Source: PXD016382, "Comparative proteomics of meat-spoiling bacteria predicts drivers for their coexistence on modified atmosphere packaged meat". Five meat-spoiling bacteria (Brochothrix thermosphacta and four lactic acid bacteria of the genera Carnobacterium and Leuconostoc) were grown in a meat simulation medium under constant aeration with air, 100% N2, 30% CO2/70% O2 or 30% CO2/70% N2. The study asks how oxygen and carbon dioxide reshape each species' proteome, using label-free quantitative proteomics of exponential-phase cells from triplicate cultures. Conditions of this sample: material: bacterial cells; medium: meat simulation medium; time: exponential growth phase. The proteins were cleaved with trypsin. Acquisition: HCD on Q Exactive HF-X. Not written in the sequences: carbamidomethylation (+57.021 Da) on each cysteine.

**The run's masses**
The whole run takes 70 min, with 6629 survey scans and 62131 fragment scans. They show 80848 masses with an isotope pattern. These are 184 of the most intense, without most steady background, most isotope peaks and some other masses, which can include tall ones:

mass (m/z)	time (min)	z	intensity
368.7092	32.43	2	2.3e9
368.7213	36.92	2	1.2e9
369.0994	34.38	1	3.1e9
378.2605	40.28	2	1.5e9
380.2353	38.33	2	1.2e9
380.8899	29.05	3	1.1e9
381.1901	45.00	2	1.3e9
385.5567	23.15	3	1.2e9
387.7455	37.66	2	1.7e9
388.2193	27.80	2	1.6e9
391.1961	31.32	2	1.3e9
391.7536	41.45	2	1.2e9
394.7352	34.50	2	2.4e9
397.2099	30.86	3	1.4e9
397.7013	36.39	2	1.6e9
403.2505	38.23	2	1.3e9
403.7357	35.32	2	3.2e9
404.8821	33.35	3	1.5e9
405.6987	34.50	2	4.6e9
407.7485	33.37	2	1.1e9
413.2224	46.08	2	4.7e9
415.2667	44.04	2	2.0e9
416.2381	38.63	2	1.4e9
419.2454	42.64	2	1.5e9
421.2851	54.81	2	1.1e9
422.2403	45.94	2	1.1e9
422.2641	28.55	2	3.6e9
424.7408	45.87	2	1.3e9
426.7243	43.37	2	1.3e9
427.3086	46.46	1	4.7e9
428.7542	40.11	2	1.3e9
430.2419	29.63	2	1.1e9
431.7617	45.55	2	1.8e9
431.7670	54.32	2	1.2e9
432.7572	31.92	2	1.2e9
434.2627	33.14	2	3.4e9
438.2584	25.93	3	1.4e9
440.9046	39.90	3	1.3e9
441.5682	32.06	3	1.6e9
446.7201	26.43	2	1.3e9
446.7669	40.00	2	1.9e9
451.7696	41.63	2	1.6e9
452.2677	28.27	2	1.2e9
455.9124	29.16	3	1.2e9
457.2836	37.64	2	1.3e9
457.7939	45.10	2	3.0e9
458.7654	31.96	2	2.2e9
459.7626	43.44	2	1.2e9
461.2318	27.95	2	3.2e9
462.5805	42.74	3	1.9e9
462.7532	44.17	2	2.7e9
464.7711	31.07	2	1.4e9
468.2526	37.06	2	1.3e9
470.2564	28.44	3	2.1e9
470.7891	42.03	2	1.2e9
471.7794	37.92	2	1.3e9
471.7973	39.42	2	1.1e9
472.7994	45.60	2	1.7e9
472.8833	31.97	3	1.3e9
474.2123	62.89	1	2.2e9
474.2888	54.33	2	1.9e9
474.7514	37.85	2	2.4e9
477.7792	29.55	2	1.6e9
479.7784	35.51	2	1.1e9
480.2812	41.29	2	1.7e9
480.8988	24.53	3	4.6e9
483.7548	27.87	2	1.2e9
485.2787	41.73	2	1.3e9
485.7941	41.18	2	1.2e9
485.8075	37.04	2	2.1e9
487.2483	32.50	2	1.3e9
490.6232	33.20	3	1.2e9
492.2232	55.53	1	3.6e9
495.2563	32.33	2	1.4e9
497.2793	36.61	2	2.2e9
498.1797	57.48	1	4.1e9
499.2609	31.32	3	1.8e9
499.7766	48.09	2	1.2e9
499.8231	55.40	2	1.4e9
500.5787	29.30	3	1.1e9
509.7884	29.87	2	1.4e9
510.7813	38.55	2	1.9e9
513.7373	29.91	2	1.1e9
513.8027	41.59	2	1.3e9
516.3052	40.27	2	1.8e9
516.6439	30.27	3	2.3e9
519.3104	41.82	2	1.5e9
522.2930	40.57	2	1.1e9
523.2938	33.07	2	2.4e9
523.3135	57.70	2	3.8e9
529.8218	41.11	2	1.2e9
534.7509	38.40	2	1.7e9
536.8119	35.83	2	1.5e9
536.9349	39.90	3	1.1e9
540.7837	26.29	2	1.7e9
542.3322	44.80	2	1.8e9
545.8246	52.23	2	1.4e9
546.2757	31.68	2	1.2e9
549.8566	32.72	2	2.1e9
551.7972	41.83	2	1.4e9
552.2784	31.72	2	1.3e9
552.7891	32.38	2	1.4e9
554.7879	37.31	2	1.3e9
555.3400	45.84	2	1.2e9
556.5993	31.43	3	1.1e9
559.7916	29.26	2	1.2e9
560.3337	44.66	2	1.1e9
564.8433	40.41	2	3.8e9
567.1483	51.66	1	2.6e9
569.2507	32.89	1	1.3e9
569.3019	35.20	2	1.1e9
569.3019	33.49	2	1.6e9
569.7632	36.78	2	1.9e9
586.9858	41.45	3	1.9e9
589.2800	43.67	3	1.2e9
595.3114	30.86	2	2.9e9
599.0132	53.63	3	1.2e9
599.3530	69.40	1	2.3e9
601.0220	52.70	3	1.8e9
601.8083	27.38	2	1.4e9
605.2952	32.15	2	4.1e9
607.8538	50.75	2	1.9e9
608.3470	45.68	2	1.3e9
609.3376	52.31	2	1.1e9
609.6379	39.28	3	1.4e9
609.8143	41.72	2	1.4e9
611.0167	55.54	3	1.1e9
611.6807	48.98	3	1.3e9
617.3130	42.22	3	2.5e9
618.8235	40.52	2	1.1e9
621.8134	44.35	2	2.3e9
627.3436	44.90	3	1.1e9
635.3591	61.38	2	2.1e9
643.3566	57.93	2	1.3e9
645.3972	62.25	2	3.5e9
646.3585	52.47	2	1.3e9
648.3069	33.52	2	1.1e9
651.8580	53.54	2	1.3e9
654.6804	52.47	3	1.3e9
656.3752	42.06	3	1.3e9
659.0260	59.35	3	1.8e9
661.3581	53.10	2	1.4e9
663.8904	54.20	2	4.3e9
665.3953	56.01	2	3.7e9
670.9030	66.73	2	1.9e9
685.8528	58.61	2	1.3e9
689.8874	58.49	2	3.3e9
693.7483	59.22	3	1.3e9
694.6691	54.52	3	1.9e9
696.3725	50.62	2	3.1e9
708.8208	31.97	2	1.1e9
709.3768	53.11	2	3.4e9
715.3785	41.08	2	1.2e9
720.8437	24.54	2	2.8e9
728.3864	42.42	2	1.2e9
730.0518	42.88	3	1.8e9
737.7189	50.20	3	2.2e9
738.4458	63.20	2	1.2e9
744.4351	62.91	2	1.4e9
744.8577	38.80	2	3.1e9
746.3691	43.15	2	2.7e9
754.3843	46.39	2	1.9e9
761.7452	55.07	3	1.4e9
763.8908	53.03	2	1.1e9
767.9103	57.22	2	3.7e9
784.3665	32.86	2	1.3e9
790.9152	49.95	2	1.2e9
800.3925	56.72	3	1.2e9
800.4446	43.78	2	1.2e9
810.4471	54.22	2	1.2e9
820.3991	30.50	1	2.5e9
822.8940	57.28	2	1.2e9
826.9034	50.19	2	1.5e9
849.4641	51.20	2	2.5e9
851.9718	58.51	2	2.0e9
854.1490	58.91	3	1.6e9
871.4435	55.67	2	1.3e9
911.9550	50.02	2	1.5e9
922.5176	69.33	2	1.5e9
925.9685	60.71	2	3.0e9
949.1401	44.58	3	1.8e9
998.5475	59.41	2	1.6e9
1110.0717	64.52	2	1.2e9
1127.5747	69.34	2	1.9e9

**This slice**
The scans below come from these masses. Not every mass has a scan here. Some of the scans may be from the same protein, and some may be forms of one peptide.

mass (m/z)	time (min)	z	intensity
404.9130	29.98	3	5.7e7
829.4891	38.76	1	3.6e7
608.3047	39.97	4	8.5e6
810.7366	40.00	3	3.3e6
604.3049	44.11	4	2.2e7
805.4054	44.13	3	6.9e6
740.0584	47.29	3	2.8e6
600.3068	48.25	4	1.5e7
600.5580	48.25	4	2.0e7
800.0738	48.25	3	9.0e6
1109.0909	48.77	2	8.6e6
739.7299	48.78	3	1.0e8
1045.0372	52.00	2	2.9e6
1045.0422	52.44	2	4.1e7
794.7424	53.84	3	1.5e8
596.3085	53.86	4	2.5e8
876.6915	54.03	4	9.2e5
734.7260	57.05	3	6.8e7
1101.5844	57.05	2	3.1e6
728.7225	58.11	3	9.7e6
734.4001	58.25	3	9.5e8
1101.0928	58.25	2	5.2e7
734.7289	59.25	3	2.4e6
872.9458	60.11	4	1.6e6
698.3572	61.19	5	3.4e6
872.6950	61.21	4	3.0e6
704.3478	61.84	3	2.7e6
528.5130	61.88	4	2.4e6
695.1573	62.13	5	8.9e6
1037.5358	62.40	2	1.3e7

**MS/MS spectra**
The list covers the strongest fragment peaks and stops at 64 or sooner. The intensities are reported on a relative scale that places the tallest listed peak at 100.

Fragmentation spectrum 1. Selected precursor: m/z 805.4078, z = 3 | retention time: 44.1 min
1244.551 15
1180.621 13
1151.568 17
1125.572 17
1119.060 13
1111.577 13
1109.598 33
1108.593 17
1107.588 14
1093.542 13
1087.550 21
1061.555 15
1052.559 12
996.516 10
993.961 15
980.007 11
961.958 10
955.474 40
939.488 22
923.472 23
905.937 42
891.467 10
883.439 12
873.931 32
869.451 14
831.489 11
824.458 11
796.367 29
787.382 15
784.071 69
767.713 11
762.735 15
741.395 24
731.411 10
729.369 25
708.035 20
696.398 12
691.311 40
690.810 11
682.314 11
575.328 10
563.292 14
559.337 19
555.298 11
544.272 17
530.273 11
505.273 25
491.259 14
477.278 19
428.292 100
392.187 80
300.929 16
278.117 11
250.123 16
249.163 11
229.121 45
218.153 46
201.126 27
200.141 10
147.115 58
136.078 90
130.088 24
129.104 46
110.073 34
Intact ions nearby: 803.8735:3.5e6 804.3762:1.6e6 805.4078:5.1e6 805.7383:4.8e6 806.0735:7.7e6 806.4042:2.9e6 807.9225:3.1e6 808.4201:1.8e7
Peak labels: 110.073: imm. H, 129.104: y(1)-H2O, 130.088: y(1)-NH3, 136.078: imm. Y, 147.115: y(1), 200.141: y(2)-H2O, 201.126: a(2), 218.153: y(2), 229.121: b(2), 392.187: b(3), 428.292: y(4), 477.278: a(4), 491.259: internal DYIV, 505.273: b(4), 544.272: b(9)^2, 555.298: y(10)^2, 559.337: y(5), 696.398: y(6), 729.369: b(13)-H2O^2, 741.395: b(6), 767.713: y(20)^3, 784.071: prec-CH4SO^3, 824.458: y(7), 869.451: b(7), 873.931: y(16)-CH4SO^2, 905.937: y(16)^2, 923.472: y(17)-CH4SO^2, 939.488: y(8), 955.474: y(17)^2, 993.961: b(17)^2, 1052.559: y(9), 1087.550: b(9), 1093.542: y(19)^2, 1109.598: y(10), 1180.621: y(11)
Suggested sequence: IDYIVHQM[Oxidation]AM[Oxidation]AGLDQHMPLAK 0.99
Source protein: Aldehyde-alcohol dehydrogenase (adhE, A0AAW9JXB7)

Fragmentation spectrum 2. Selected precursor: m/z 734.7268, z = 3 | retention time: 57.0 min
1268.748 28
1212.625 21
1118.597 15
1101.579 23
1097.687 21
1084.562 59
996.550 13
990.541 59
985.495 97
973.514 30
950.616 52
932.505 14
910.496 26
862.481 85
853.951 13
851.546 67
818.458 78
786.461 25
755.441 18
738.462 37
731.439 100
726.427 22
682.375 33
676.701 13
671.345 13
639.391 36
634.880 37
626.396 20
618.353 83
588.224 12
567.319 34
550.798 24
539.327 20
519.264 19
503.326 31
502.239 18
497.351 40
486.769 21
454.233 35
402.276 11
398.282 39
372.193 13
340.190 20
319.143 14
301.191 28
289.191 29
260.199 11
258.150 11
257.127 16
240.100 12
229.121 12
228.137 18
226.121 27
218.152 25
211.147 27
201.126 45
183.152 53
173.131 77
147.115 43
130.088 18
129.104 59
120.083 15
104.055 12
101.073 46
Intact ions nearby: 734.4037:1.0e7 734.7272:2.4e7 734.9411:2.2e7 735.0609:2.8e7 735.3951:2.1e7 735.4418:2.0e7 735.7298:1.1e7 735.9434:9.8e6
Peak labels: 101.073: imm. Q, 104.055: imm. M, 129.104: y(1)-H2O, 130.088: y(1)-NH3, 147.115: y(1), 201.126: y(2)-NH3, 211.147: b(2)-NH3, 218.152: y(2), 228.137: internal VQ, 229.121: internal VE, 257.127: internal QQ, 289.191: y(3), 398.282: b(4), 402.276: y(4), 486.769: y(9)-H2O^2, 497.351: b(5), 503.326: y(5), 550.798: y(10)-H2O^2, 618.353: y(6), 626.396: b(6), 731.439: y(7), 755.441: b(7), 862.481: y(8), 973.514: y(9)-NH3, 985.495: b(9), 990.541: y(9), 1084.562: b(10), 1101.579: y(10)-NH3, 1118.597: y(10), 1212.625: b(11)
Suggested sequence: KVAVVEEN[Deamidated]DVQQMIDTLAAK 0.95
Source protein: Aldehyde-alcohol dehydrogenase (adhE, A0AAW9JXB7)

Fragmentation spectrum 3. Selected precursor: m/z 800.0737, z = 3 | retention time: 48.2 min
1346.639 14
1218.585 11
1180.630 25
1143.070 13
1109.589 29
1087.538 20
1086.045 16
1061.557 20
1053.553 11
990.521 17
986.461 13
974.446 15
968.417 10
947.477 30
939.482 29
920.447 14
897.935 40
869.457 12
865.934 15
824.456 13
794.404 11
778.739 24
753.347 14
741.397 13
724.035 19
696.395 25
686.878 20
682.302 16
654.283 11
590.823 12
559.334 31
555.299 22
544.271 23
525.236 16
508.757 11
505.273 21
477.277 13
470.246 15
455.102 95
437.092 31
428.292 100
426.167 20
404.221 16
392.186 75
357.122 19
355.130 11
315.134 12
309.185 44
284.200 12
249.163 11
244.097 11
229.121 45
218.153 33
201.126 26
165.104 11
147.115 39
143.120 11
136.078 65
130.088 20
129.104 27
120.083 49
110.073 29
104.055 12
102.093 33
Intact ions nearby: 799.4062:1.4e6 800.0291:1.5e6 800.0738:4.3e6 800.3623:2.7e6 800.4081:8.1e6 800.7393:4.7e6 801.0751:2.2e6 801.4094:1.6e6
Compared with scan 1, this peptide measures about 16.00 Da lighter. Recurring here: scan 1's y(4), y(5), y(6), y(7), y(8), y(10), y(10)^2 and y(11). Shifted by that mass, divided by the ion's charge: that scan's y(16)^2 to 897.935, y(17)^2 to 947.477.
Peak labels: 104.055: imm. M, 110.073: imm. H, 129.104: y(1)-H2O, 130.088: y(1)-NH3, 136.078: imm. Y, 147.115: y(1), 201.126: a(2), 218.153: y(2), 229.121: b(2), 244.097: internal DQ, 392.186: b(3), 404.221: y(7)-NH3^2, 428.292: y(4), 470.246: y(8)^2, 477.277: a(4), 505.273: b(4), 508.757: b(8)^2, 544.271: b(9)^2, 555.299: y(10)^2, 559.334: y(5), 590.823: y(11)^2, 696.395: y(6), 724.035: y(19)^3, 741.397: b(6), 778.739: prec-CH4SO^3, 794.404: prec-NH3^3, 824.456: y(7), 865.934: y(16)-CH4SO^2, 869.457: b(7), 897.935: y(16)^2, 920.447: b(16)^2, 939.482: y(8), 947.477: y(17)^2, 1087.538: b(9), 1109.589: y(10), 1143.070: y(20)^2, 1180.630: y(11), 1218.585: b(10), 1346.639: b(12)
Suggested sequence: IDYIVHQM[Oxidation]AMAGLDQHMPLAK 0.99
Source protein: Aldehyde-alcohol dehydrogenase (adhE, A0AAW9JXB7)

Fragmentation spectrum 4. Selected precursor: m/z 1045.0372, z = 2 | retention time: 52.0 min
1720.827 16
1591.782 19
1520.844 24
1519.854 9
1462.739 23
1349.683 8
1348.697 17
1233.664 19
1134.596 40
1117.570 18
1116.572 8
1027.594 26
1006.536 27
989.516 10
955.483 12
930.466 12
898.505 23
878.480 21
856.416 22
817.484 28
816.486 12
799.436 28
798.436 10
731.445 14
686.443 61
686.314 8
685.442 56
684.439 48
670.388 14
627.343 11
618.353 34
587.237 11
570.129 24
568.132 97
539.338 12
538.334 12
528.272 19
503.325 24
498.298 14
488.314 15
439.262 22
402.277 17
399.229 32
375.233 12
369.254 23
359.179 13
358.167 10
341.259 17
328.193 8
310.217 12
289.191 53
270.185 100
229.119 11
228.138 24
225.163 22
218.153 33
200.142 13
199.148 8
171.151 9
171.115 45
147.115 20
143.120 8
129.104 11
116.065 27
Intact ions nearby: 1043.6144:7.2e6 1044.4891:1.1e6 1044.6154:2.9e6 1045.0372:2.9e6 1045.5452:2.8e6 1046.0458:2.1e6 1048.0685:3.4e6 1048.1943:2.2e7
Against scan 2, this peptide measures about 113.10 Da lighter. The peaks in common include that scan's y(1), y(2), y(3), y(4), y(5), y(6) and y(7).
Peak labels: 129.104: y(1)-H2O, 143.120: a(2), 147.115: y(1), 171.115: b(2), 171.151: internal VV-CO, 199.148: internal VV, 200.142: y(2)-H2O, 218.153: y(2), 228.138: internal VQ, 229.119: internal VE, 270.185: b(3), 289.191: y(3), 328.193: internal VVE, 341.259: a(4), 358.167: internal VEE, 369.254: b(4), 399.229: internal AVVE, 402.277: y(4), 498.298: b(5), 503.325: y(5), 618.353: y(6), 627.343: b(6), 731.445: y(7), 856.416: b(8), 878.480: y(8), 955.483: b(9), 989.516: y(9)-NH3, 1006.536: y(9), 1117.570: y(10)-NH3, 1134.596: y(10), 1233.664: y(11), 1348.697: y(12), 1462.739: y(13), 1591.782: y(14), 1720.827: y(15)
Suggested sequence: VAVVEENDVQQM[Oxidation]IDTLAAK 0.90
Source protein: Aldehyde-alcohol dehydrogenase (adhE, A0AAW9JXB7)

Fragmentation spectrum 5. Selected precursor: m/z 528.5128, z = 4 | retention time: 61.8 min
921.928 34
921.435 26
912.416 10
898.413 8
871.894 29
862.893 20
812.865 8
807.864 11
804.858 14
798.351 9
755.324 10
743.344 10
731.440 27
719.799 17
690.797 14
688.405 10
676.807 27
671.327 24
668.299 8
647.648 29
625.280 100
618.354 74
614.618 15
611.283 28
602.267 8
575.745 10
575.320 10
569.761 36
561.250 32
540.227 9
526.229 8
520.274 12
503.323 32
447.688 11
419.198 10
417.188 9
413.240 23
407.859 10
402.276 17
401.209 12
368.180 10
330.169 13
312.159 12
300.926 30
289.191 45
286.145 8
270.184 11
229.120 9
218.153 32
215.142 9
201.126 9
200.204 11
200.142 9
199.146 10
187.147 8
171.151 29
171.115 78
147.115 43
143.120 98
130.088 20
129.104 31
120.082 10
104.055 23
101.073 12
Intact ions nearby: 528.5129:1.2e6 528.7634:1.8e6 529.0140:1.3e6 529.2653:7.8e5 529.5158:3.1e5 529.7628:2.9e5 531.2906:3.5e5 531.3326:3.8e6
Against scan 4, this peptide measures about 21.96 Da heavier. The peaks in common include scan 4's b(3), y(1), y(2), y(3), y(4), y(5), y(6) and y(7).
Peak labels: 101.073: imm. Q, 104.055: imm. M, 129.104: y(1)-H2O, 130.088: y(1)-NH3, 143.120: a(2), 147.115: y(1), 171.115: b(2), 171.151: internal VV-CO, 187.147: internal TL-CO, 199.146: internal VV, 200.142: y(2)-H2O, 201.126: y(2)-NH3, 215.142: internal TL, 218.153: y(2), 229.120: internal VE, 270.184: b(3), 289.191: y(3), 312.159: internal IDT-H2O, 330.169: internal IDT, 401.209: internal DTLA, 402.276: y(4), 503.323: y(5), 618.354: y(6), 731.440: y(7), 862.893: y(15)-H2O^2, 871.894: y(15)^2, 912.416: y(16)-H2O^2, 921.435: y(16)^2, 921.928: y(16)^2 isotope
Suggested sequence: VAVVEENDVQQMIDTLAAK and a calcium ion in place of two protons (+37.947 Da), position not fixed by the fragments 0.90
Source protein: Aldehyde-alcohol dehydrogenase (adhE, A0AAW9JXB7)

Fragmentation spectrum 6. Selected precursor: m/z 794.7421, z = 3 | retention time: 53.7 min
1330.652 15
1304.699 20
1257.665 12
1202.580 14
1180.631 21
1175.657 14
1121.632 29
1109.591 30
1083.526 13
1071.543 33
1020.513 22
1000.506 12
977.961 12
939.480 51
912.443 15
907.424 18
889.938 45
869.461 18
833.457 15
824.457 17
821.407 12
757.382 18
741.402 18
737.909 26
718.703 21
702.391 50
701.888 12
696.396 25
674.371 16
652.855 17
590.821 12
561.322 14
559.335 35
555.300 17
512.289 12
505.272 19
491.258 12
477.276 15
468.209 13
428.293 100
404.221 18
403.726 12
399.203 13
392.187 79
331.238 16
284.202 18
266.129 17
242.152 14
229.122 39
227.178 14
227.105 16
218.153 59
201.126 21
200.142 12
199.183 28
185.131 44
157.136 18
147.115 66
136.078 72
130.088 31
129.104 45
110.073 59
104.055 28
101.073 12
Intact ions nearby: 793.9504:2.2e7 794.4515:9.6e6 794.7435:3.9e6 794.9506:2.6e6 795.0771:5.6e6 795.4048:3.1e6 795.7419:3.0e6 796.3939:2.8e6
Against scan 3, this peptide measures about 15.99 Da lighter. The peaks in common include scan 3's y(5), y(6), y(7), y(8), y(10), y(10)^2, y(11) and y(11)^2. Moved by the same mass, divided by the ion's charge: scan 3's b(9) to 1071.543, b(10) to 1202.580, b(12) to 1330.652, b(16)^2 to 912.443, y(16)^2 to 889.938.
Peak labels: 101.073: imm. Q, 104.055: imm. M, 110.073: imm. H, 129.104: y(1)-H2O, 130.088: y(1)-NH3, 136.078: imm. Y, 147.115: y(1), 157.136: internal LA-CO, 185.131: internal LA, 200.142: y(2)-H2O, 201.126: a(2), 218.153: y(2), 229.122: b(2), 242.152: internal AGL, 266.129: internal HQ, 331.238: y(3), 392.187: b(3), 404.221: y(7)-NH3^2, 428.293: y(4), 468.209: internal HQMA, 477.276: a(4), 491.258: internal DYIV, 505.272: b(4), 555.300: y(10)^2, 559.335: y(5), 590.821: y(11)^2, 696.396: y(6), 718.703: y(19)^3, 741.402: b(6), 757.382: y(14)^2, 821.407: y(15)^2, 824.457: y(7), 869.461: b(7), 889.938: y(16)^2, 912.443: b(16)^2, 939.480: y(8), 977.961: b(17)^2, 1000.506: b(8), 1071.543: b(9), 1109.591: y(10), 1180.631: y(11), 1202.580: b(10), 1330.652: b(12)
Suggested sequence: IDYIVHQMAMAGLDQHMPLAK 0.99
Source protein: Aldehyde-alcohol dehydrogenase (adhE, A0AAW9JXB7)

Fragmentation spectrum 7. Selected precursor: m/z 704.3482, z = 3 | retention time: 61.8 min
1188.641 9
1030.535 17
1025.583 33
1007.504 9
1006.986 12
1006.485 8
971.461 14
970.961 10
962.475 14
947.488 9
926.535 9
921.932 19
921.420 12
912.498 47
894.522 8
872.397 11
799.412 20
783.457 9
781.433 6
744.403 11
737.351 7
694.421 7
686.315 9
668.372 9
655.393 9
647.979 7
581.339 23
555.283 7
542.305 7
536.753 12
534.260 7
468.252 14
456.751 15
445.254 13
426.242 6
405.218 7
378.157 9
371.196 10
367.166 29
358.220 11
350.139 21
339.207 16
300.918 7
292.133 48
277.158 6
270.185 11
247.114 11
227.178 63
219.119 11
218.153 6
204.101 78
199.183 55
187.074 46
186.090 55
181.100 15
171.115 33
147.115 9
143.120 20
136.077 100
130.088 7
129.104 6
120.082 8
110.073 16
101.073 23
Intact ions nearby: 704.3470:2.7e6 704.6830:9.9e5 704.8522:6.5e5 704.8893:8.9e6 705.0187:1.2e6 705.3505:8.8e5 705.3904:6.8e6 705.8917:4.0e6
Peak labels: 101.073: imm. Q, 129.104: y(1)-H2O, 130.088: y(1)-NH3, 143.120: a(2), 147.115: y(1), 171.115: b(2), 218.153: y(2), 270.185: b(3), 921.420: y(16)^2, 970.961: y(17)^2, 971.461: y(17)^2 isotope, 1006.485: y(18)^2, 1006.986: y(18)^2 isotope
Suggested sequence: VAVVEENDVQQMIDTLAAK plus a calcium ion in place of two protons (+37.947 Da), site not determined 0.25
Source protein: Aldehyde-alcohol dehydrogenase (adhE, A0AAW9JXB7), if the peptide is right

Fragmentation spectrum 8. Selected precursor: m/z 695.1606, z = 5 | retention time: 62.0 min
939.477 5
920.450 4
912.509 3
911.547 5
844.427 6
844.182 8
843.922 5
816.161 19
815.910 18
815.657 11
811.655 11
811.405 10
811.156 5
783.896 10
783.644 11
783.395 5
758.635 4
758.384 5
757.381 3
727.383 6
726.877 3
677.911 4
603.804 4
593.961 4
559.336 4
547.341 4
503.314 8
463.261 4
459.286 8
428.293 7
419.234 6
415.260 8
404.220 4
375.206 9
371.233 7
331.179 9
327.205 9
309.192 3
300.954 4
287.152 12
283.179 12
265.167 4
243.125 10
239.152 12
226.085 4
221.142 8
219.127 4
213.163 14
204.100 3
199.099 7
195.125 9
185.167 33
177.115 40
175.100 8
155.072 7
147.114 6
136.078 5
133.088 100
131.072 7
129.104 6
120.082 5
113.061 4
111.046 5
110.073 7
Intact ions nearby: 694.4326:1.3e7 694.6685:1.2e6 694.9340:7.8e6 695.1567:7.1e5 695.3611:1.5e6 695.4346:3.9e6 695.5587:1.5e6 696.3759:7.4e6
Relative to scan 6, this peptide measures about 1089.56 Da heavier. The peaks in common include scan 6's y(1), y(4), y(5), y(8) and y(14)^2.
Peak labels: 110.073: imm. H, 120.082: imm. F, 129.104: y(1)-H2O, 136.078: imm. Y, 147.114: y(1), 185.167: a(2), 213.163: b(2), 404.220: y(7)-NH3^2, 428.293: y(4), 559.336: y(5), 757.381: y(14)^2, 939.477: y(8)
Suggested sequence: VLETFDQEKIDYIVHQMAMAGLDQHMPLAK 0.60
Source protein: Aldehyde-alcohol dehydrogenase (adhE, A0AAW9JXB7), if the peptide is right

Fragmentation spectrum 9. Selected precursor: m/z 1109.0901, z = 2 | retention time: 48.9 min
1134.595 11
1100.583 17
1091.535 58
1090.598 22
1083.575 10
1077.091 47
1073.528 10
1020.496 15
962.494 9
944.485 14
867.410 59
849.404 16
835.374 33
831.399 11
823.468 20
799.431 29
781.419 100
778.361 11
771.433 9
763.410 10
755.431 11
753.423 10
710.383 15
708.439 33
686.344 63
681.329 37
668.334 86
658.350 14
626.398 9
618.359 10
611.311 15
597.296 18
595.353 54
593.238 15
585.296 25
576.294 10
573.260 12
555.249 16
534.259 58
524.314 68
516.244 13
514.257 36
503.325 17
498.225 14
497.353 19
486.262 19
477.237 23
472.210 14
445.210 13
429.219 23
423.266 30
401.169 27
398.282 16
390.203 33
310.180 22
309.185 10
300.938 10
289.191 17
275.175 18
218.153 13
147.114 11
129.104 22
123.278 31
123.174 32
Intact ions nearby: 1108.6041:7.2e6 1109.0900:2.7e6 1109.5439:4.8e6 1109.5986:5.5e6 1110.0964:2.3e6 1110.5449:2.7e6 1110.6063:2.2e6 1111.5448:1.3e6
Against scan 4, the neutral mass is about 128.11 Da heavier. Recurring here: that scan's y(1), y(2), y(3), y(5), y(6) and y(10). Shifted by that mass: that scan's b(3) to 398.282 (b(4) here), b(4) to 497.353 (b(5) here), b(5) to 626.398 (b(6) here), b(9) to 1083.575 (b(10) here).
Peak labels: 129.104: y(1)-H2O, 147.114: y(1), 218.153: y(2), 289.191: y(3), 398.282: b(4), 497.353: b(5), 503.325: y(5), 618.359: y(6), 626.398: b(6), 755.431: b(7), 849.404: b(15)-NH3^2, 1077.091: prec-CH4SO^2, 1083.575: b(10), 1100.583: prec-NH3^2, 1134.595: y(10)
Suggested sequence: KVAVVEENDVQQM[Oxidation]IDTLAAK 0.90
Source protein: Aldehyde-alcohol dehydrogenase (adhE, A0AAW9JXB7)

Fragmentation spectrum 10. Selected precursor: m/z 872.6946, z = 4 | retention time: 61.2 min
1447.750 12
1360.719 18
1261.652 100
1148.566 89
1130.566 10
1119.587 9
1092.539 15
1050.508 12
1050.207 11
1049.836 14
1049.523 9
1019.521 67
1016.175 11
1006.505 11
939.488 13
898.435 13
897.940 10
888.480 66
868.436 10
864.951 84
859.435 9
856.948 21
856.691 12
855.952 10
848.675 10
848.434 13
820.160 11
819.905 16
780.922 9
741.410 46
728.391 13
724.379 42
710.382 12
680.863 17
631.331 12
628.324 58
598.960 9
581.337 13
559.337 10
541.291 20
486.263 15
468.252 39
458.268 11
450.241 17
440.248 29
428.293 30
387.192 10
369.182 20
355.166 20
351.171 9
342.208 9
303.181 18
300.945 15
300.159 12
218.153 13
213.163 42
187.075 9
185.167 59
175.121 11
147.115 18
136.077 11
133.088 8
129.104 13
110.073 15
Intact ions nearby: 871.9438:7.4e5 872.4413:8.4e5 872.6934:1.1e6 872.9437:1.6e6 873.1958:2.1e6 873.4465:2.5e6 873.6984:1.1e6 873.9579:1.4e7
Compared with scan 1, this peptide measures about 1073.55 Da heavier. Shared peaks include that scan's y(1), y(2), y(4), y(5) and y(8).
Peak labels: 110.073: imm. H, 129.104: y(1)-H2O, 136.077: imm. Y, 147.115: y(1), 185.167: a(2), 213.163: b(2), 218.153: y(2), 342.208: b(3), 428.293: y(4), 559.337: y(5), 598.960: y(16)^3, 856.691: prec-CH4SO^4, 856.948: prec-CH4SO^4 isotope, 868.436: prec-NH3^4, 897.940: y(16)^2, 898.435: y(16)^2 isotope, 939.488: y(8), 1049.523: y(27)^3, 1092.539: y(28)^3
Suggested sequence: VLETFDQEKIDYIVHQMAM[Oxidation]AGLDQHMPLAK 0.65; else VLETFDQEKIDYIVHQM[Oxidation]AMAGLDQHMPLAK 0.25
Source protein: Aldehyde-alcohol dehydrogenase (adhE, A0AAW9JXB7)

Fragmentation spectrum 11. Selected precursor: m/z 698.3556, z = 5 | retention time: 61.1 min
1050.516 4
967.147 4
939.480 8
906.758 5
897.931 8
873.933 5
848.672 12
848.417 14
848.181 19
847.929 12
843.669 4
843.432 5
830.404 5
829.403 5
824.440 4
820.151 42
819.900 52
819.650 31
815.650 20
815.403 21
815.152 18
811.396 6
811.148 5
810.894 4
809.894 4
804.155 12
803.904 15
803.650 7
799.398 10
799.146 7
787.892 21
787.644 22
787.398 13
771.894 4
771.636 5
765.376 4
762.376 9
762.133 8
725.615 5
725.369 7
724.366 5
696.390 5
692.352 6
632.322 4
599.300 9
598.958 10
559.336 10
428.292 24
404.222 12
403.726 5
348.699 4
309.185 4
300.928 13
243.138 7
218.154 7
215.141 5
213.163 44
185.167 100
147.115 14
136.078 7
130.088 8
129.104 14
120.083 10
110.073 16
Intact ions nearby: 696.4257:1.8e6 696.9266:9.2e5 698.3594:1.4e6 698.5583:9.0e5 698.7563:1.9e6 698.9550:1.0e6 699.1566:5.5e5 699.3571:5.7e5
Relative to scan 1, this peptide measures about 1073.54 Da heavier. Recurring here: scan 1's y(1), y(2), y(4), y(5), y(6) and y(8).
Peak labels: 110.073: imm. H, 120.083: imm. F, 129.104: y(1)-H2O, 130.088: y(1)-NH3, 136.078: imm. Y, 147.115: y(1), 185.167: a(2), 213.163: b(2), 218.154: y(2), 348.699: y(6)^2, 404.222: y(7)-NH3^2, 428.292: y(4), 559.336: y(5), 598.958: y(16)^3, 696.390: y(6), 762.376: y(20)^3, 765.376: y(14)^2, 815.403: b(7)-H2O, 829.403: y(15)^2, 897.931: y(16)^2, 939.480: y(8)
Suggested sequence: VLETFDQEKIDYIVHQMAM[Oxidation]AGLDQHMPLAK 0.55; else VLETFDQEKIDYIVHQM[Oxidation]AMAGLDQHMPLAK 0.35
Source protein: Aldehyde-alcohol dehydrogenase (adhE, A0AAW9JXB7)

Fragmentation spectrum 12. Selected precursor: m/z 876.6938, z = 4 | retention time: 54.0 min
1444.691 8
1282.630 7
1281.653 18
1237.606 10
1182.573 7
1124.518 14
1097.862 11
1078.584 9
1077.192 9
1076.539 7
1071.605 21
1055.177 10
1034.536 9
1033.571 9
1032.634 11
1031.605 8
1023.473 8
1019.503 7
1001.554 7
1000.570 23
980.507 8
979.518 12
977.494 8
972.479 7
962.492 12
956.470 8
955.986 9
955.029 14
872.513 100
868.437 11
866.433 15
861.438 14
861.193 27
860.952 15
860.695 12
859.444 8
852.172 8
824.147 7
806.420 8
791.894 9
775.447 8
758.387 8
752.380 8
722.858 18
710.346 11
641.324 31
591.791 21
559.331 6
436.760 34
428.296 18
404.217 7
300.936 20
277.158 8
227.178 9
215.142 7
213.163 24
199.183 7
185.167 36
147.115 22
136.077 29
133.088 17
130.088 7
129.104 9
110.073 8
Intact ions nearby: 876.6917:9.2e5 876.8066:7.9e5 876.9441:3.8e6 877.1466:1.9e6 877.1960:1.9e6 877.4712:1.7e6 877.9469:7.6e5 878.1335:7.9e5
Peak labels: 110.073: imm. H, 130.088: y(1)-NH3, 136.077: imm. Y, 147.115: y(1), 185.167: a(2), 213.163: b(2), 404.217: y(7)-NH3^2, 559.331: y(5), 1034.536: y(9)-H2O, 1097.862: y(28)^3
Suggested sequence: VLETFDQEKIDYIVHQM[Oxidation]AM[Oxidation]AGLDQHMPLAK 0.50
Source protein: Aldehyde-alcohol dehydrogenase (adhE, A0AAW9JXB7), if the peptide is right

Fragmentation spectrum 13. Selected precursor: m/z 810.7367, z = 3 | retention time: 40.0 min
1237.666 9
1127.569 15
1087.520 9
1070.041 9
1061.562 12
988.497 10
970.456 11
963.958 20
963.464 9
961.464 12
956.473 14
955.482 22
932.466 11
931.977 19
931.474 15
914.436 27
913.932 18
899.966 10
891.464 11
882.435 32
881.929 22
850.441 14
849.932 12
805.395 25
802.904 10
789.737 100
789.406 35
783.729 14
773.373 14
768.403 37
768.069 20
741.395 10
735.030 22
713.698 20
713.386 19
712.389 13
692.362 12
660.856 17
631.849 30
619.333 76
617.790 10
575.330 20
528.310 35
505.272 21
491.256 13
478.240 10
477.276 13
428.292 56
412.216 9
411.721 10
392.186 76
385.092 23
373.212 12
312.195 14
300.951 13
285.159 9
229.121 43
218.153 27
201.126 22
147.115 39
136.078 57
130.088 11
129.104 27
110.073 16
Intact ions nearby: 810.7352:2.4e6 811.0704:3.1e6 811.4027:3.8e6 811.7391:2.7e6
Against scan 1, the neutral mass is about 15.99 Da heavier. Recurring here: scan 1's b(2), b(3), b(4), b(6), y(1), y(2) and y(4). Moved by the same mass, divided by the ion's charge: that scan's y(5) to 575.330, y(6) to 712.389, y(8) to 955.482, y(16)^2 to 913.932, y(17)^2 to 963.464.
Peak labels: 110.073: imm. H, 129.104: y(1)-H2O, 130.088: y(1)-NH3, 136.078: imm. Y, 147.115: y(1), 201.126: a(2), 218.153: y(2), 229.121: b(2), 392.186: b(3), 412.216: y(7)-NH3^2, 428.292: y(4), 477.276: a(4), 478.240: y(8)^2, 491.256: internal DYIV, 505.272: b(4), 575.330: y(5), 617.790: b(10)^2, 712.389: y(6), 741.395: b(6), 789.406: prec-CH4SO^3, 881.929: y(16)-CH4SO^2, 882.435: y(16)-CH4SO^2 isotope, 913.932: y(16)^2, 914.436: y(16)^2 isotope, 955.482: y(8), 963.464: y(17)^2, 963.958: y(17)^2 isotope
Suggested sequence: IDYIVHQMAM[Dioxidation]AGLDQHM[Oxidation]PLAK 0.60; else IDYIVHQM[Dioxidation]AMAGLDQHM[Oxidation]PLAK 0.25
Source protein: Aldehyde-alcohol dehydrogenase (adhE, A0AAW9JXB7)

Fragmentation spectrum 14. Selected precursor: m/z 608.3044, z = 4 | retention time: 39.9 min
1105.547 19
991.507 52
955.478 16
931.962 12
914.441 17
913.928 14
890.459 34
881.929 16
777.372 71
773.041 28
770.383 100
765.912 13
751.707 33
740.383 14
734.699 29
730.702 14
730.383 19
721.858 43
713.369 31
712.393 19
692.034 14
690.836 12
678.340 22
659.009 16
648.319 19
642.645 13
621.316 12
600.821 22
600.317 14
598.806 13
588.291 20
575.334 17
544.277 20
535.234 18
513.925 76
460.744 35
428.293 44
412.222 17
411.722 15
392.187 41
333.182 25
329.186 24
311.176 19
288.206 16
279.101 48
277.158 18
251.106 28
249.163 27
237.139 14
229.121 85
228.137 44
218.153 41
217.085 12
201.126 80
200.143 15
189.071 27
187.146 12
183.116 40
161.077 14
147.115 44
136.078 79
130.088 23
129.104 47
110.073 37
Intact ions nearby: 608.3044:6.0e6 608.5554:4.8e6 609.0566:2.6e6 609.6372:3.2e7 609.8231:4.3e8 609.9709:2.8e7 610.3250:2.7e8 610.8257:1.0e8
Peak labels: 110.073: imm. H, 129.104: y(1)-H2O, 130.088: y(1)-NH3, 136.078: imm. Y, 147.115: y(1), 200.143: y(2)-H2O, 201.126: a(2), 218.153: y(2), 229.121: b(2), 392.187: b(3), 428.293: y(4), 575.334: y(5), 642.645: y(17)^3, 712.393: y(6), 734.699: y(19)^3, 773.041: y(20)^3, 881.929: y(16)-CH4SO^2, 913.928: y(16)^2, 955.478: y(8)
Suggested sequence: IDYIVHQMAM[Dioxidation]AGLDQHM[Oxidation]PLAK 0.50; else IDYIVHQM[Dioxidation]AMAGLDQHM[Oxidation]PLAK 0.35
Source protein: Aldehyde-alcohol dehydrogenase (adhE, A0AAW9JXB7)

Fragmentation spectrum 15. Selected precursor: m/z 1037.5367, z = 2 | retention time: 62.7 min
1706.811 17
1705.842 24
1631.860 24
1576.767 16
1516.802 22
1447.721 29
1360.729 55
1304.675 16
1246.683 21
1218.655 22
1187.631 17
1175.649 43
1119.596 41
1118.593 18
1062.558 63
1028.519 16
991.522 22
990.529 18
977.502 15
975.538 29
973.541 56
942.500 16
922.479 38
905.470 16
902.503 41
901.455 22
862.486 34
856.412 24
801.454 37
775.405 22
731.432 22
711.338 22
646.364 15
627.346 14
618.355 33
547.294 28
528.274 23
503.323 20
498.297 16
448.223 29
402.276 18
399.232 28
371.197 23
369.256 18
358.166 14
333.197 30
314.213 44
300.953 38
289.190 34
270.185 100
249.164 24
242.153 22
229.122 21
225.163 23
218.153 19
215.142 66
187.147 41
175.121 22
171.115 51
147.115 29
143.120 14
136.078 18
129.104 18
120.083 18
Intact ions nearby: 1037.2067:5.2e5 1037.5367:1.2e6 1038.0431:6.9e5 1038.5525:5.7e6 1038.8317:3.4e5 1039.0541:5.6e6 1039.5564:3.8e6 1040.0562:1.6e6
Compared with scan 2, the neutral mass is about 128.10 Da lighter. Shared peaks include scan 2's y(1), y(2), y(3), y(4), y(5), y(6), y(7) and y(8). Moved by the same mass: scan 2's b(4) to 270.185 (b(3) here), b(5) to 369.256 (b(4) here), b(6) to 498.297 (b(5) here), b(7) to 627.346 (b(6) here).
Peak labels: 129.104: y(1)-H2O, 143.120: a(2), 147.115: y(1), 171.115: b(2), 218.153: y(2), 270.185: b(3), 289.190: y(3), 358.166: internal VEE, 369.256: b(4), 399.232: internal AVVE, 402.276: y(4), 498.297: b(5), 503.323: y(5), 618.355: y(6), 627.346: b(6), 731.432: y(7), 856.412: b(8), 862.486: y(8), 991.522: y(9), 1028.519: prec-H2O^2, 1119.596: y(10), 1218.655: y(11), 1447.721: y(13), 1576.767: y(14), 1705.842: y(15)
Suggested sequence: VAVVEENDVQQ[Deamidated]MIDTLAAK 0.70; else VAVVEENDVQ[Deamidated]QMIDTLAAK 0.30
Source protein: Aldehyde-alcohol dehydrogenase (adhE, A0AAW9JXB7)

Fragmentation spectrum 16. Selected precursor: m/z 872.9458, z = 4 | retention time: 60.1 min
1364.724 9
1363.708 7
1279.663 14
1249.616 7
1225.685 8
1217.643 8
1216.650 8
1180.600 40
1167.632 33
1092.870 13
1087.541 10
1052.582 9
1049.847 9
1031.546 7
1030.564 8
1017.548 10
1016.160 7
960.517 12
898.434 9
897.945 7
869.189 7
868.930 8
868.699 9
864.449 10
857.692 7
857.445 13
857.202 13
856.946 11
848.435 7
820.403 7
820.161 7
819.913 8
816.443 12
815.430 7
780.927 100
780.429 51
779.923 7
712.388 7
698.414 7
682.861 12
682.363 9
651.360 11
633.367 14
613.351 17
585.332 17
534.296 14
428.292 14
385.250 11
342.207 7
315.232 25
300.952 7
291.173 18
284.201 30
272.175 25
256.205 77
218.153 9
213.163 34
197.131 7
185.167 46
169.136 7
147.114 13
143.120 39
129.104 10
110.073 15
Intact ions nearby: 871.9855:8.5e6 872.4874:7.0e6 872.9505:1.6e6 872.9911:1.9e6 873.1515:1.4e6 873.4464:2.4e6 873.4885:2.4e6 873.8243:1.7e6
Peak labels: 110.073: imm. H, 129.104: y(1)-H2O, 147.114: y(1), 185.167: a(2), 213.163: b(2), 218.153: y(2), 342.207: b(3), 428.292: y(4), 712.388: y(6), 820.403: y(15)-H2O^2, 897.945: y(16)^2
Suggested sequence: VLETFDQEKIDYIVHQMAMAGLDQHM[Oxidation]PLAK selected as M+1 0.30; else VLETFDQEKIDYIVHQMAM[Oxidation]AGLDQHMPLAK selected as M+1 0.20; else VLETFDQEKIDYIVHQM[Oxidation]AMAGLDQHMPLAK selected as M+1 0.10
Source protein: Aldehyde-alcohol dehydrogenase (adhE, A0AAW9JXB7), if the peptide is right

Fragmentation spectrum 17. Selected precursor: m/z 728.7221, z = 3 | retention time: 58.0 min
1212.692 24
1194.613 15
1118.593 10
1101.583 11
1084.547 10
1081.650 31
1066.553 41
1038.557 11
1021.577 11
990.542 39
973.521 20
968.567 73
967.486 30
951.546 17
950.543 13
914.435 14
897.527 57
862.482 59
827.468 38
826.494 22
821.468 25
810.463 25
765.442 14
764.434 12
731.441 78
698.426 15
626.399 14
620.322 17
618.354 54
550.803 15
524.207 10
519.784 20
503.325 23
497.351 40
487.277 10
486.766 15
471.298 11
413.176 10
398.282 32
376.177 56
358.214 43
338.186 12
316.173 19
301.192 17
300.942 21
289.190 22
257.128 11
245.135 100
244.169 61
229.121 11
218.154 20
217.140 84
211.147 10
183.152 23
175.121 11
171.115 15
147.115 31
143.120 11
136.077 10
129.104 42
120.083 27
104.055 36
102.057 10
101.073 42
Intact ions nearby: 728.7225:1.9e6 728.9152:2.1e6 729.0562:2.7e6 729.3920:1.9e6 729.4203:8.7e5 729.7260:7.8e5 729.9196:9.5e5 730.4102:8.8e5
Relative to scan 2, the neutral mass is about 18.01 Da lighter. Shared peaks include scan 2's y(2), y(3), y(5), y(6), y(7), y(8), y(9) and y(10). Moved by the same mass: that scan's b(9) to 967.486, b(10) to 1066.553, b(11) to 1194.613.
Peak labels: 101.073: imm. Q, 102.057: imm. E, 104.055: imm. M, 129.104: y(1)-H2O, 147.115: y(1), 211.147: b(2)-NH3, 218.154: y(2), 289.190: y(3), 398.282: b(4), 486.766: y(9)-H2O^2, 497.351: b(5), 503.325: y(5), 550.803: y(10)-H2O^2, 618.354: y(6), 626.399: b(6), 731.441: y(7), 862.482: y(8), 967.486: b(9), 973.521: y(9)-NH3, 990.542: y(9), 1038.557: a(10), 1066.553: b(10), 1101.583: y(10)-NH3, 1118.593: y(10), 1194.613: b(11)
Suggested sequence: KVAVVEEN[Ammonia-loss]DVQQMIDTLAAK 0.70
Source protein: Aldehyde-alcohol dehydrogenase (adhE, A0AAW9JXB7), if the peptide is right

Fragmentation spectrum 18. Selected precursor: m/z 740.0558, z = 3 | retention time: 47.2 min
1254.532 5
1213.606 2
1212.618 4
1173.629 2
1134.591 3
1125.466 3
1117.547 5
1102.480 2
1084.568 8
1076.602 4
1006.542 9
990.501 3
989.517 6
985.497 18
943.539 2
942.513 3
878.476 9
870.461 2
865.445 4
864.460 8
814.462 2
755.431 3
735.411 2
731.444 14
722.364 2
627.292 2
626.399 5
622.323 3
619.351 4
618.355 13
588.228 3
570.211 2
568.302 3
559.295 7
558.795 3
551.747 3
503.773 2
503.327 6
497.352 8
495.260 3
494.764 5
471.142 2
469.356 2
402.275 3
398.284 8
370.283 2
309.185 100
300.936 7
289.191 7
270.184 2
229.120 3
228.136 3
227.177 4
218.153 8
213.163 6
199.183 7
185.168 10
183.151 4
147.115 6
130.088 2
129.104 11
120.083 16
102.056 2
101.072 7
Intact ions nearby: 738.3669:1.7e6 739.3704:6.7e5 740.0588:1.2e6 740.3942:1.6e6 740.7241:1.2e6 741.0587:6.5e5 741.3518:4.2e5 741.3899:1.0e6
Compared with scan 9, the neutral mass is about 0.98 Da heavier. Shared peaks include scan 9's b(6), b(7), y(1), y(2), y(3), y(5), y(6) and y(10). Moved by the same mass: that scan's b(10) to 1084.568.
Peak labels: 101.072: imm. Q, 102.056: imm. E, 129.104: y(1)-H2O, 130.088: y(1)-NH3, 147.115: y(1), 218.153: y(2), 270.184: internal VAV, 289.191: y(3), 398.284: b(4), 402.275: y(4), 469.356: a(5), 494.764: y(9)-H2O^2, 495.260: y(9)-NH3^2, 497.352: b(5), 503.327: y(5), 503.773: y(9)^2, 558.795: y(10)-H2O^2, 559.295: y(10)-NH3^2, 618.355: y(6), 626.399: b(6), 731.444: y(7), 755.431: b(7), 870.461: b(8), 878.476: y(8), 985.497: b(9), 989.517: y(9)-NH3, 1006.542: y(9), 1084.568: b(10), 1134.591: y(10), 1212.618: b(11)
Suggested sequence: KVAVVEEN[Deamidated]DVQQM[Oxidation]IDTLAAK 0.98
Source protein: Aldehyde-alcohol dehydrogenase (adhE, A0AAW9JXB7)

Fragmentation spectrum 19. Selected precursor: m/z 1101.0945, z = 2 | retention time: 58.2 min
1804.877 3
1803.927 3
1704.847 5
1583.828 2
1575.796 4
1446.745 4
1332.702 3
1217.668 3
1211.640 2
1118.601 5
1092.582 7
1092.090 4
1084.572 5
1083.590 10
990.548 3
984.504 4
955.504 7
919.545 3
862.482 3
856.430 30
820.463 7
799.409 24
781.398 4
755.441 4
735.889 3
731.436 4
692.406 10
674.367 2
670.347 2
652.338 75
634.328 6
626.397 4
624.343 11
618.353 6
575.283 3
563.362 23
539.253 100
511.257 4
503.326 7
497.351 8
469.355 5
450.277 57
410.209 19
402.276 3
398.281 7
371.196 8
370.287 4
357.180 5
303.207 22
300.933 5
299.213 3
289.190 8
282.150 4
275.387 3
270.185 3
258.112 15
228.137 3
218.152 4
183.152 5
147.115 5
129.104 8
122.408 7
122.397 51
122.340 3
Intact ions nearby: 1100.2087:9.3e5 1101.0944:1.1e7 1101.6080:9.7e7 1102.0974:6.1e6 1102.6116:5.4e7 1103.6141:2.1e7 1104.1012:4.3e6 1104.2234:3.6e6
Against scan 2, the neutral mass is about 0.98 Da lighter. Shared peaks include scan 2's y(3), y(4), y(5), y(6), y(7), y(8), y(9) and y(10). Moved by the same mass: scan 2's b(9) to 984.504, b(10) to 1083.590, b(11) to 1211.640.
Peak labels: 129.104: y(1)-H2O, 147.115: y(1), 218.152: y(2), 289.190: y(3), 299.213: b(3), 370.287: a(4), 398.281: b(4), 402.276: y(4), 469.355: a(5), 497.351: b(5), 503.326: y(5), 618.353: y(6), 626.397: b(6), 731.436: y(7), 755.441: b(7), 862.482: y(8), 984.504: b(9), 990.548: y(9), 1083.590: b(10), 1092.090: prec-H2O^2, 1092.582: prec-NH3^2, 1118.601: y(10), 1211.640: b(11), 1217.668: y(11), 1332.702: y(12), 1446.745: y(13), 1575.796: y(14), 1583.828: b(14), 1704.847: y(15)
Suggested sequence: KVAVVEENDVQQMIDTLAAK 0.99
Source protein: Aldehyde-alcohol dehydrogenase (adhE, A0AAW9JXB7)

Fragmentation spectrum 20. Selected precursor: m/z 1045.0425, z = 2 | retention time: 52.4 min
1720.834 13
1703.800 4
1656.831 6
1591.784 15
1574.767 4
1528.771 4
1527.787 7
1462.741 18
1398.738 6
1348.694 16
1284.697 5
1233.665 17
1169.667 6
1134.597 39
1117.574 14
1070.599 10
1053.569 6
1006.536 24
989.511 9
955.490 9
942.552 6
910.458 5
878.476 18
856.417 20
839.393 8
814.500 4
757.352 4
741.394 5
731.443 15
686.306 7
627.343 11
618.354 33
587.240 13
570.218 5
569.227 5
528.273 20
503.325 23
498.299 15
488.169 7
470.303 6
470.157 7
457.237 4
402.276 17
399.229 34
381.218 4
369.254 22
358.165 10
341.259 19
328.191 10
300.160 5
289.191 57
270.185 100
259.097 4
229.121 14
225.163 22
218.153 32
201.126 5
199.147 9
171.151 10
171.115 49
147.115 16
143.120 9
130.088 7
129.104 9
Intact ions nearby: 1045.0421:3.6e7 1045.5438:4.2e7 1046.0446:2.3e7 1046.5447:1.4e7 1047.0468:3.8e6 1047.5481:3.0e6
The same precursor as scan 4 and at about the same time. The peaks in common include that scan's y(8), y(9), y(10), y(11), y(12), y(13), y(14) and y(15).
Peak labels: 129.104: y(1)-H2O, 130.088: y(1)-NH3, 143.120: a(2), 147.115: y(1), 171.115: b(2), 171.151: internal VV-CO, 199.147: internal VV, 201.126: y(2)-NH3, 218.153: y(2), 229.121: internal VE, 259.097: internal EE, 270.185: b(3), 289.191: y(3), 328.191: internal VVE, 341.259: a(4), 358.165: internal VEE, 369.254: b(4), 399.229: internal AVVE, 402.276: y(4), 457.237: internal VVEE, 470.303: a(5), 488.169: internal EEND, 498.299: b(5), 503.325: y(5), 618.354: y(6), 627.343: b(6), 731.443: y(7), 741.394: b(7), 839.393: b(8)-NH3, 856.417: b(8), 878.476: y(8), 910.458: y(16)^2, 955.490: b(9), 989.511: y(9)-NH3, 1006.536: y(9), 1070.599: y(10)-CH4SO, 1117.574: y(10)-NH3, 1134.597: y(10), 1169.667: y(11)-CH4SO, 1233.665: y(11), 1284.697: y(12)-CH4SO, 1348.694: y(12), 1398.738: y(13)-CH4SO, 1462.741: y(13), 1527.787: y(14)-CH4SO, 1574.767: y(14)-NH3, 1591.784: y(14), 1656.831: y(15)-CH4SO, 1703.800: y(15)-NH3, 1720.834: y(15)
Suggested sequence: VAVVEENDVQQM[Oxidation]IDTLAAK 0.99
Source protein: Aldehyde-alcohol dehydrogenase (adhE, A0AAW9JXB7)

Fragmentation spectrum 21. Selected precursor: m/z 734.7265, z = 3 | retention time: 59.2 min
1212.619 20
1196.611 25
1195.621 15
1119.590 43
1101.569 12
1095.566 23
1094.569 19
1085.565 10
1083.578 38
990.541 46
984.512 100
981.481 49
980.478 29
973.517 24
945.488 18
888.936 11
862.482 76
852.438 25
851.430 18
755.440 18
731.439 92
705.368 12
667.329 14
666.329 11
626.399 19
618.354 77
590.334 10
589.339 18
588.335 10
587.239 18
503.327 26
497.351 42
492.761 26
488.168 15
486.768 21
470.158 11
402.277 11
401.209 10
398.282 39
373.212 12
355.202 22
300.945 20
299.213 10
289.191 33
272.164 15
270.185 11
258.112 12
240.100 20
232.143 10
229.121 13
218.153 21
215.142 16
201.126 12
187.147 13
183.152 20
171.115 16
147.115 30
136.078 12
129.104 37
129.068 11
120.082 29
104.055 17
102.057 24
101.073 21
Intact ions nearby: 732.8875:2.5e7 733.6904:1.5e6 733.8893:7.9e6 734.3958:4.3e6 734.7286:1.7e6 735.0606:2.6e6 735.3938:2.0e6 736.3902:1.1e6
The same precursor as scan 2, but 2 min later. A modification may sit on another residue here, which would move the fragments between the two sites. Recurring here: scan 2's y(2), y(3), y(4), y(5), y(6), y(7), y(8) and y(9).
Peak labels: 101.073: imm. Q, 102.057: imm. E, 104.055: imm. M, 129.104: y(1)-H2O, 147.115: y(1), 171.115: internal VA, 187.147: internal TL-CO, 201.126: y(2)-NH3, 215.142: internal TL, 218.153: y(2), 229.121: internal VE, 258.112: internal Q[Deamidated]Q, 270.185: internal VAV, 272.164: y(3)-NH3, 289.191: y(3), 299.213: b(3), 398.282: b(4), 401.209: internal DTLA, 402.277: y(4), 486.768: y(9)-H2O^2, 488.168: internal EEND, 492.761: b(9)^2, 497.351: b(5), 503.327: y(5), 618.354: y(6), 626.399: b(6), 731.439: y(7), 755.440: b(7), 862.482: y(8), 973.517: y(9)-NH3, 984.512: b(9), 990.541: y(9), 1083.578: b(10), 1101.569: y(10)-H2O, 1119.590: y(10), 1212.619: b(11)
Suggested sequence: KVAVVEENDVQ[Deamidated]QMIDTLAAK 0.98
Source protein: Aldehyde-alcohol dehydrogenase (adhE, A0AAW9JXB7)

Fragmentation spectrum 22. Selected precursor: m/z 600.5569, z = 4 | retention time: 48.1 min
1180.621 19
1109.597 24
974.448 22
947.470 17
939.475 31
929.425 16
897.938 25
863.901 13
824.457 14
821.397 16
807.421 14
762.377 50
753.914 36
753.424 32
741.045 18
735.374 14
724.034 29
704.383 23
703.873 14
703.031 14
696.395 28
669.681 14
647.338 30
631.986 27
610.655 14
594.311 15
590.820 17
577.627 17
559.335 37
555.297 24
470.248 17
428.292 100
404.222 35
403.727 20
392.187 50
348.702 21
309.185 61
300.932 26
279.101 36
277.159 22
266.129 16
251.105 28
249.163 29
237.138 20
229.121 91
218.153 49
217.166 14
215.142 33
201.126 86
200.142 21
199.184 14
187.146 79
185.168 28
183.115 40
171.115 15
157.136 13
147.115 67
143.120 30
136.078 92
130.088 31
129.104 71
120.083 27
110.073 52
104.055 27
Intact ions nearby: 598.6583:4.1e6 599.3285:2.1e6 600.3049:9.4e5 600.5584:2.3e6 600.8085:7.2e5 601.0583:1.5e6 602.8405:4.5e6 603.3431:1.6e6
Peak labels: 104.055: imm. M, 110.073: imm. H, 129.104: y(1)-H2O, 130.088: y(1)-NH3, 136.078: imm. Y, 143.120: internal GL-CO, 147.115: y(1), 171.115: internal GL, 200.142: y(2)-H2O, 201.126: a(2), 218.153: y(2), 229.121: b(2), 237.138: internal VH, 249.163: internal YI-CO, 251.105: internal DY-CO, 266.129: internal HQ, 277.159: internal YI, 279.101: internal DY, 348.702: y(6)^2, 392.187: b(3), 404.222: y(7)-NH3^2, 428.292: y(4), 470.248: y(8)^2, 555.297: y(10)^2, 559.335: y(5), 590.820: y(11)^2, 631.986: y(17)^3, 647.338: y(12)-H2O^2, 669.681: y(18)^3, 696.395: y(6), 724.034: y(19)^3, 762.377: y(20)^3, 824.457: y(7), 897.938: y(16)^2, 947.470: y(17)^2, 1109.597: y(10), 1180.621: y(11)
Suggested sequence: IDYIVHQM[Oxidation]AMAGLDQHMPLAK selected as M+1 0.60; else IDYIVHQMAM[Oxidation]AGLDQHMPLAK selected as M+1 0.40
Source protein: Aldehyde-alcohol dehydrogenase (adhE, A0AAW9JXB7)

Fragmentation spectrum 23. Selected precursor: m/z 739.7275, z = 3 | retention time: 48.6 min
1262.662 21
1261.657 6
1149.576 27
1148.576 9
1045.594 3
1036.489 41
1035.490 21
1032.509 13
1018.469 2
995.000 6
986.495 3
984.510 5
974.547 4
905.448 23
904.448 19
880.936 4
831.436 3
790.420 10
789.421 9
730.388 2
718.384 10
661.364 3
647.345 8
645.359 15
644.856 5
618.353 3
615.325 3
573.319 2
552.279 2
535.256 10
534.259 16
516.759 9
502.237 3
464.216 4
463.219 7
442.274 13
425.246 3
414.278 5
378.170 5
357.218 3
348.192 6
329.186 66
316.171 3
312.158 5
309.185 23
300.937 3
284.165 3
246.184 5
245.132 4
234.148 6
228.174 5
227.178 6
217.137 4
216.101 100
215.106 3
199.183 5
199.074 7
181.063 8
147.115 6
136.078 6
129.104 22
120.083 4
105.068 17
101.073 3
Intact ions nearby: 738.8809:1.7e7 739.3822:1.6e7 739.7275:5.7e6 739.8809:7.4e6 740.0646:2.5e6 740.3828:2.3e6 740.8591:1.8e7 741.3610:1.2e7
Peak labels: none
Suggested sequence: no reliable match

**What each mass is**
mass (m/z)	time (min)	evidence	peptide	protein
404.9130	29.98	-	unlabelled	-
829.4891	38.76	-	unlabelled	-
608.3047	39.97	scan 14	IDYIVHQMAM[Dioxidation]AGLDQHM[Oxidation]PLAK (site uncertain)	adhE
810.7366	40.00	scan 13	IDYIVHQMAM[Dioxidation]AGLDQHM[Oxidation]PLAK (site uncertain)	adhE
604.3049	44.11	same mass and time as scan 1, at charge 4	IDYIVHQM[Oxidation]AM[Oxidation]AGLDQHMPLAK	adhE
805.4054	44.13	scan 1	IDYIVHQM[Oxidation]AM[Oxidation]AGLDQHMPLAK	adhE
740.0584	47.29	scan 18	KVAVVEEN[Deamidated]DVQQM[Oxidation]IDTLAAK	adhE
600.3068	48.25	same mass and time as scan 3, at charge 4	IDYIVHQM[Oxidation]AMAGLDQHMPLAK	adhE
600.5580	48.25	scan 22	IDYIVHQM[Oxidation]AMAGLDQHMPLAK selected as M+1 (site uncertain)	adhE
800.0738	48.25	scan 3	IDYIVHQM[Oxidation]AMAGLDQHMPLAK	adhE
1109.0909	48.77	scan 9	KVAVVEENDVQQM[Oxidation]IDTLAAK	adhE
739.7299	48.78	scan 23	unlabelled	-
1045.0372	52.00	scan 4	VAVVEENDVQQM[Oxidation]IDTLAAK	adhE
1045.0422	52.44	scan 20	VAVVEENDVQQM[Oxidation]IDTLAAK	adhE
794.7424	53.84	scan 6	IDYIVHQMAMAGLDQHMPLAK	adhE
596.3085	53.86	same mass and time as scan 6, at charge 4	IDYIVHQMAMAGLDQHMPLAK	adhE
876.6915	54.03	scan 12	VLETFDQEKIDYIVHQM[Oxidation]AM[Oxidation]AGLDQHMPLAK (uncertain)	adhE, if the peptide is right
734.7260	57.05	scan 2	KVAVVEEN[Deamidated]DVQQMIDTLAAK	adhE
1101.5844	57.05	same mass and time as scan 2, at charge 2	KVAVVEEN[Deamidated]DVQQMIDTLAAK	adhE
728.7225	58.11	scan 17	KVAVVEEN[Ammonia-loss]DVQQMIDTLAAK (uncertain)	adhE, if the peptide is right
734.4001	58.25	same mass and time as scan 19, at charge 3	KVAVVEENDVQQMIDTLAAK	adhE
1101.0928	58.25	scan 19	KVAVVEENDVQQMIDTLAAK	adhE
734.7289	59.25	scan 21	KVAVVEENDVQ[Deamidated]QMIDTLAAK	adhE
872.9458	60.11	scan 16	VLETFDQEKIDYIVHQMAMAGLDQHM[Oxidation]PLAK selected as M+1 (only a guess)	adhE, if the peptide is right
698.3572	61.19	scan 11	VLETFDQEKIDYIVHQMAM[Oxidation]AGLDQHMPLAK (site uncertain)	adhE
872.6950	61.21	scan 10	VLETFDQEKIDYIVHQMAM[Oxidation]AGLDQHMPLAK (site uncertain)	adhE
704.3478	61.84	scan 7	VAVVEENDVQQMIDTLAAK with a calcium ion in place of two protons (+37.947 Da) (unlocalised) (only a guess)	adhE, if the peptide is right
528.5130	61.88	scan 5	VAVVEENDVQQMIDTLAAK with a calcium ion in place of two protons (+37.947 Da); the site is not settled	adhE
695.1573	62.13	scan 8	VLETFDQEKIDYIVHQMAMAGLDQHMPLAK (uncertain)	adhE, if the peptide is right
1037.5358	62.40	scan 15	VAVVEENDVQQ[Deamidated]MIDTLAAK (site uncertain)	adhE

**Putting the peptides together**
- Scans 1, 2, 3, 4, 5, 6, 9, 10, 11, 13, 14, 15, 18, 19, 20, 21 and 22: 4 peptides of Aldehyde-alcohol dehydrogenase (adhE, A0AAW9JXB7). These scans cover residues 9-28 and 35-64 of its 869 residues. Scans 7, 8, 12, 16 and 17 may belong here too.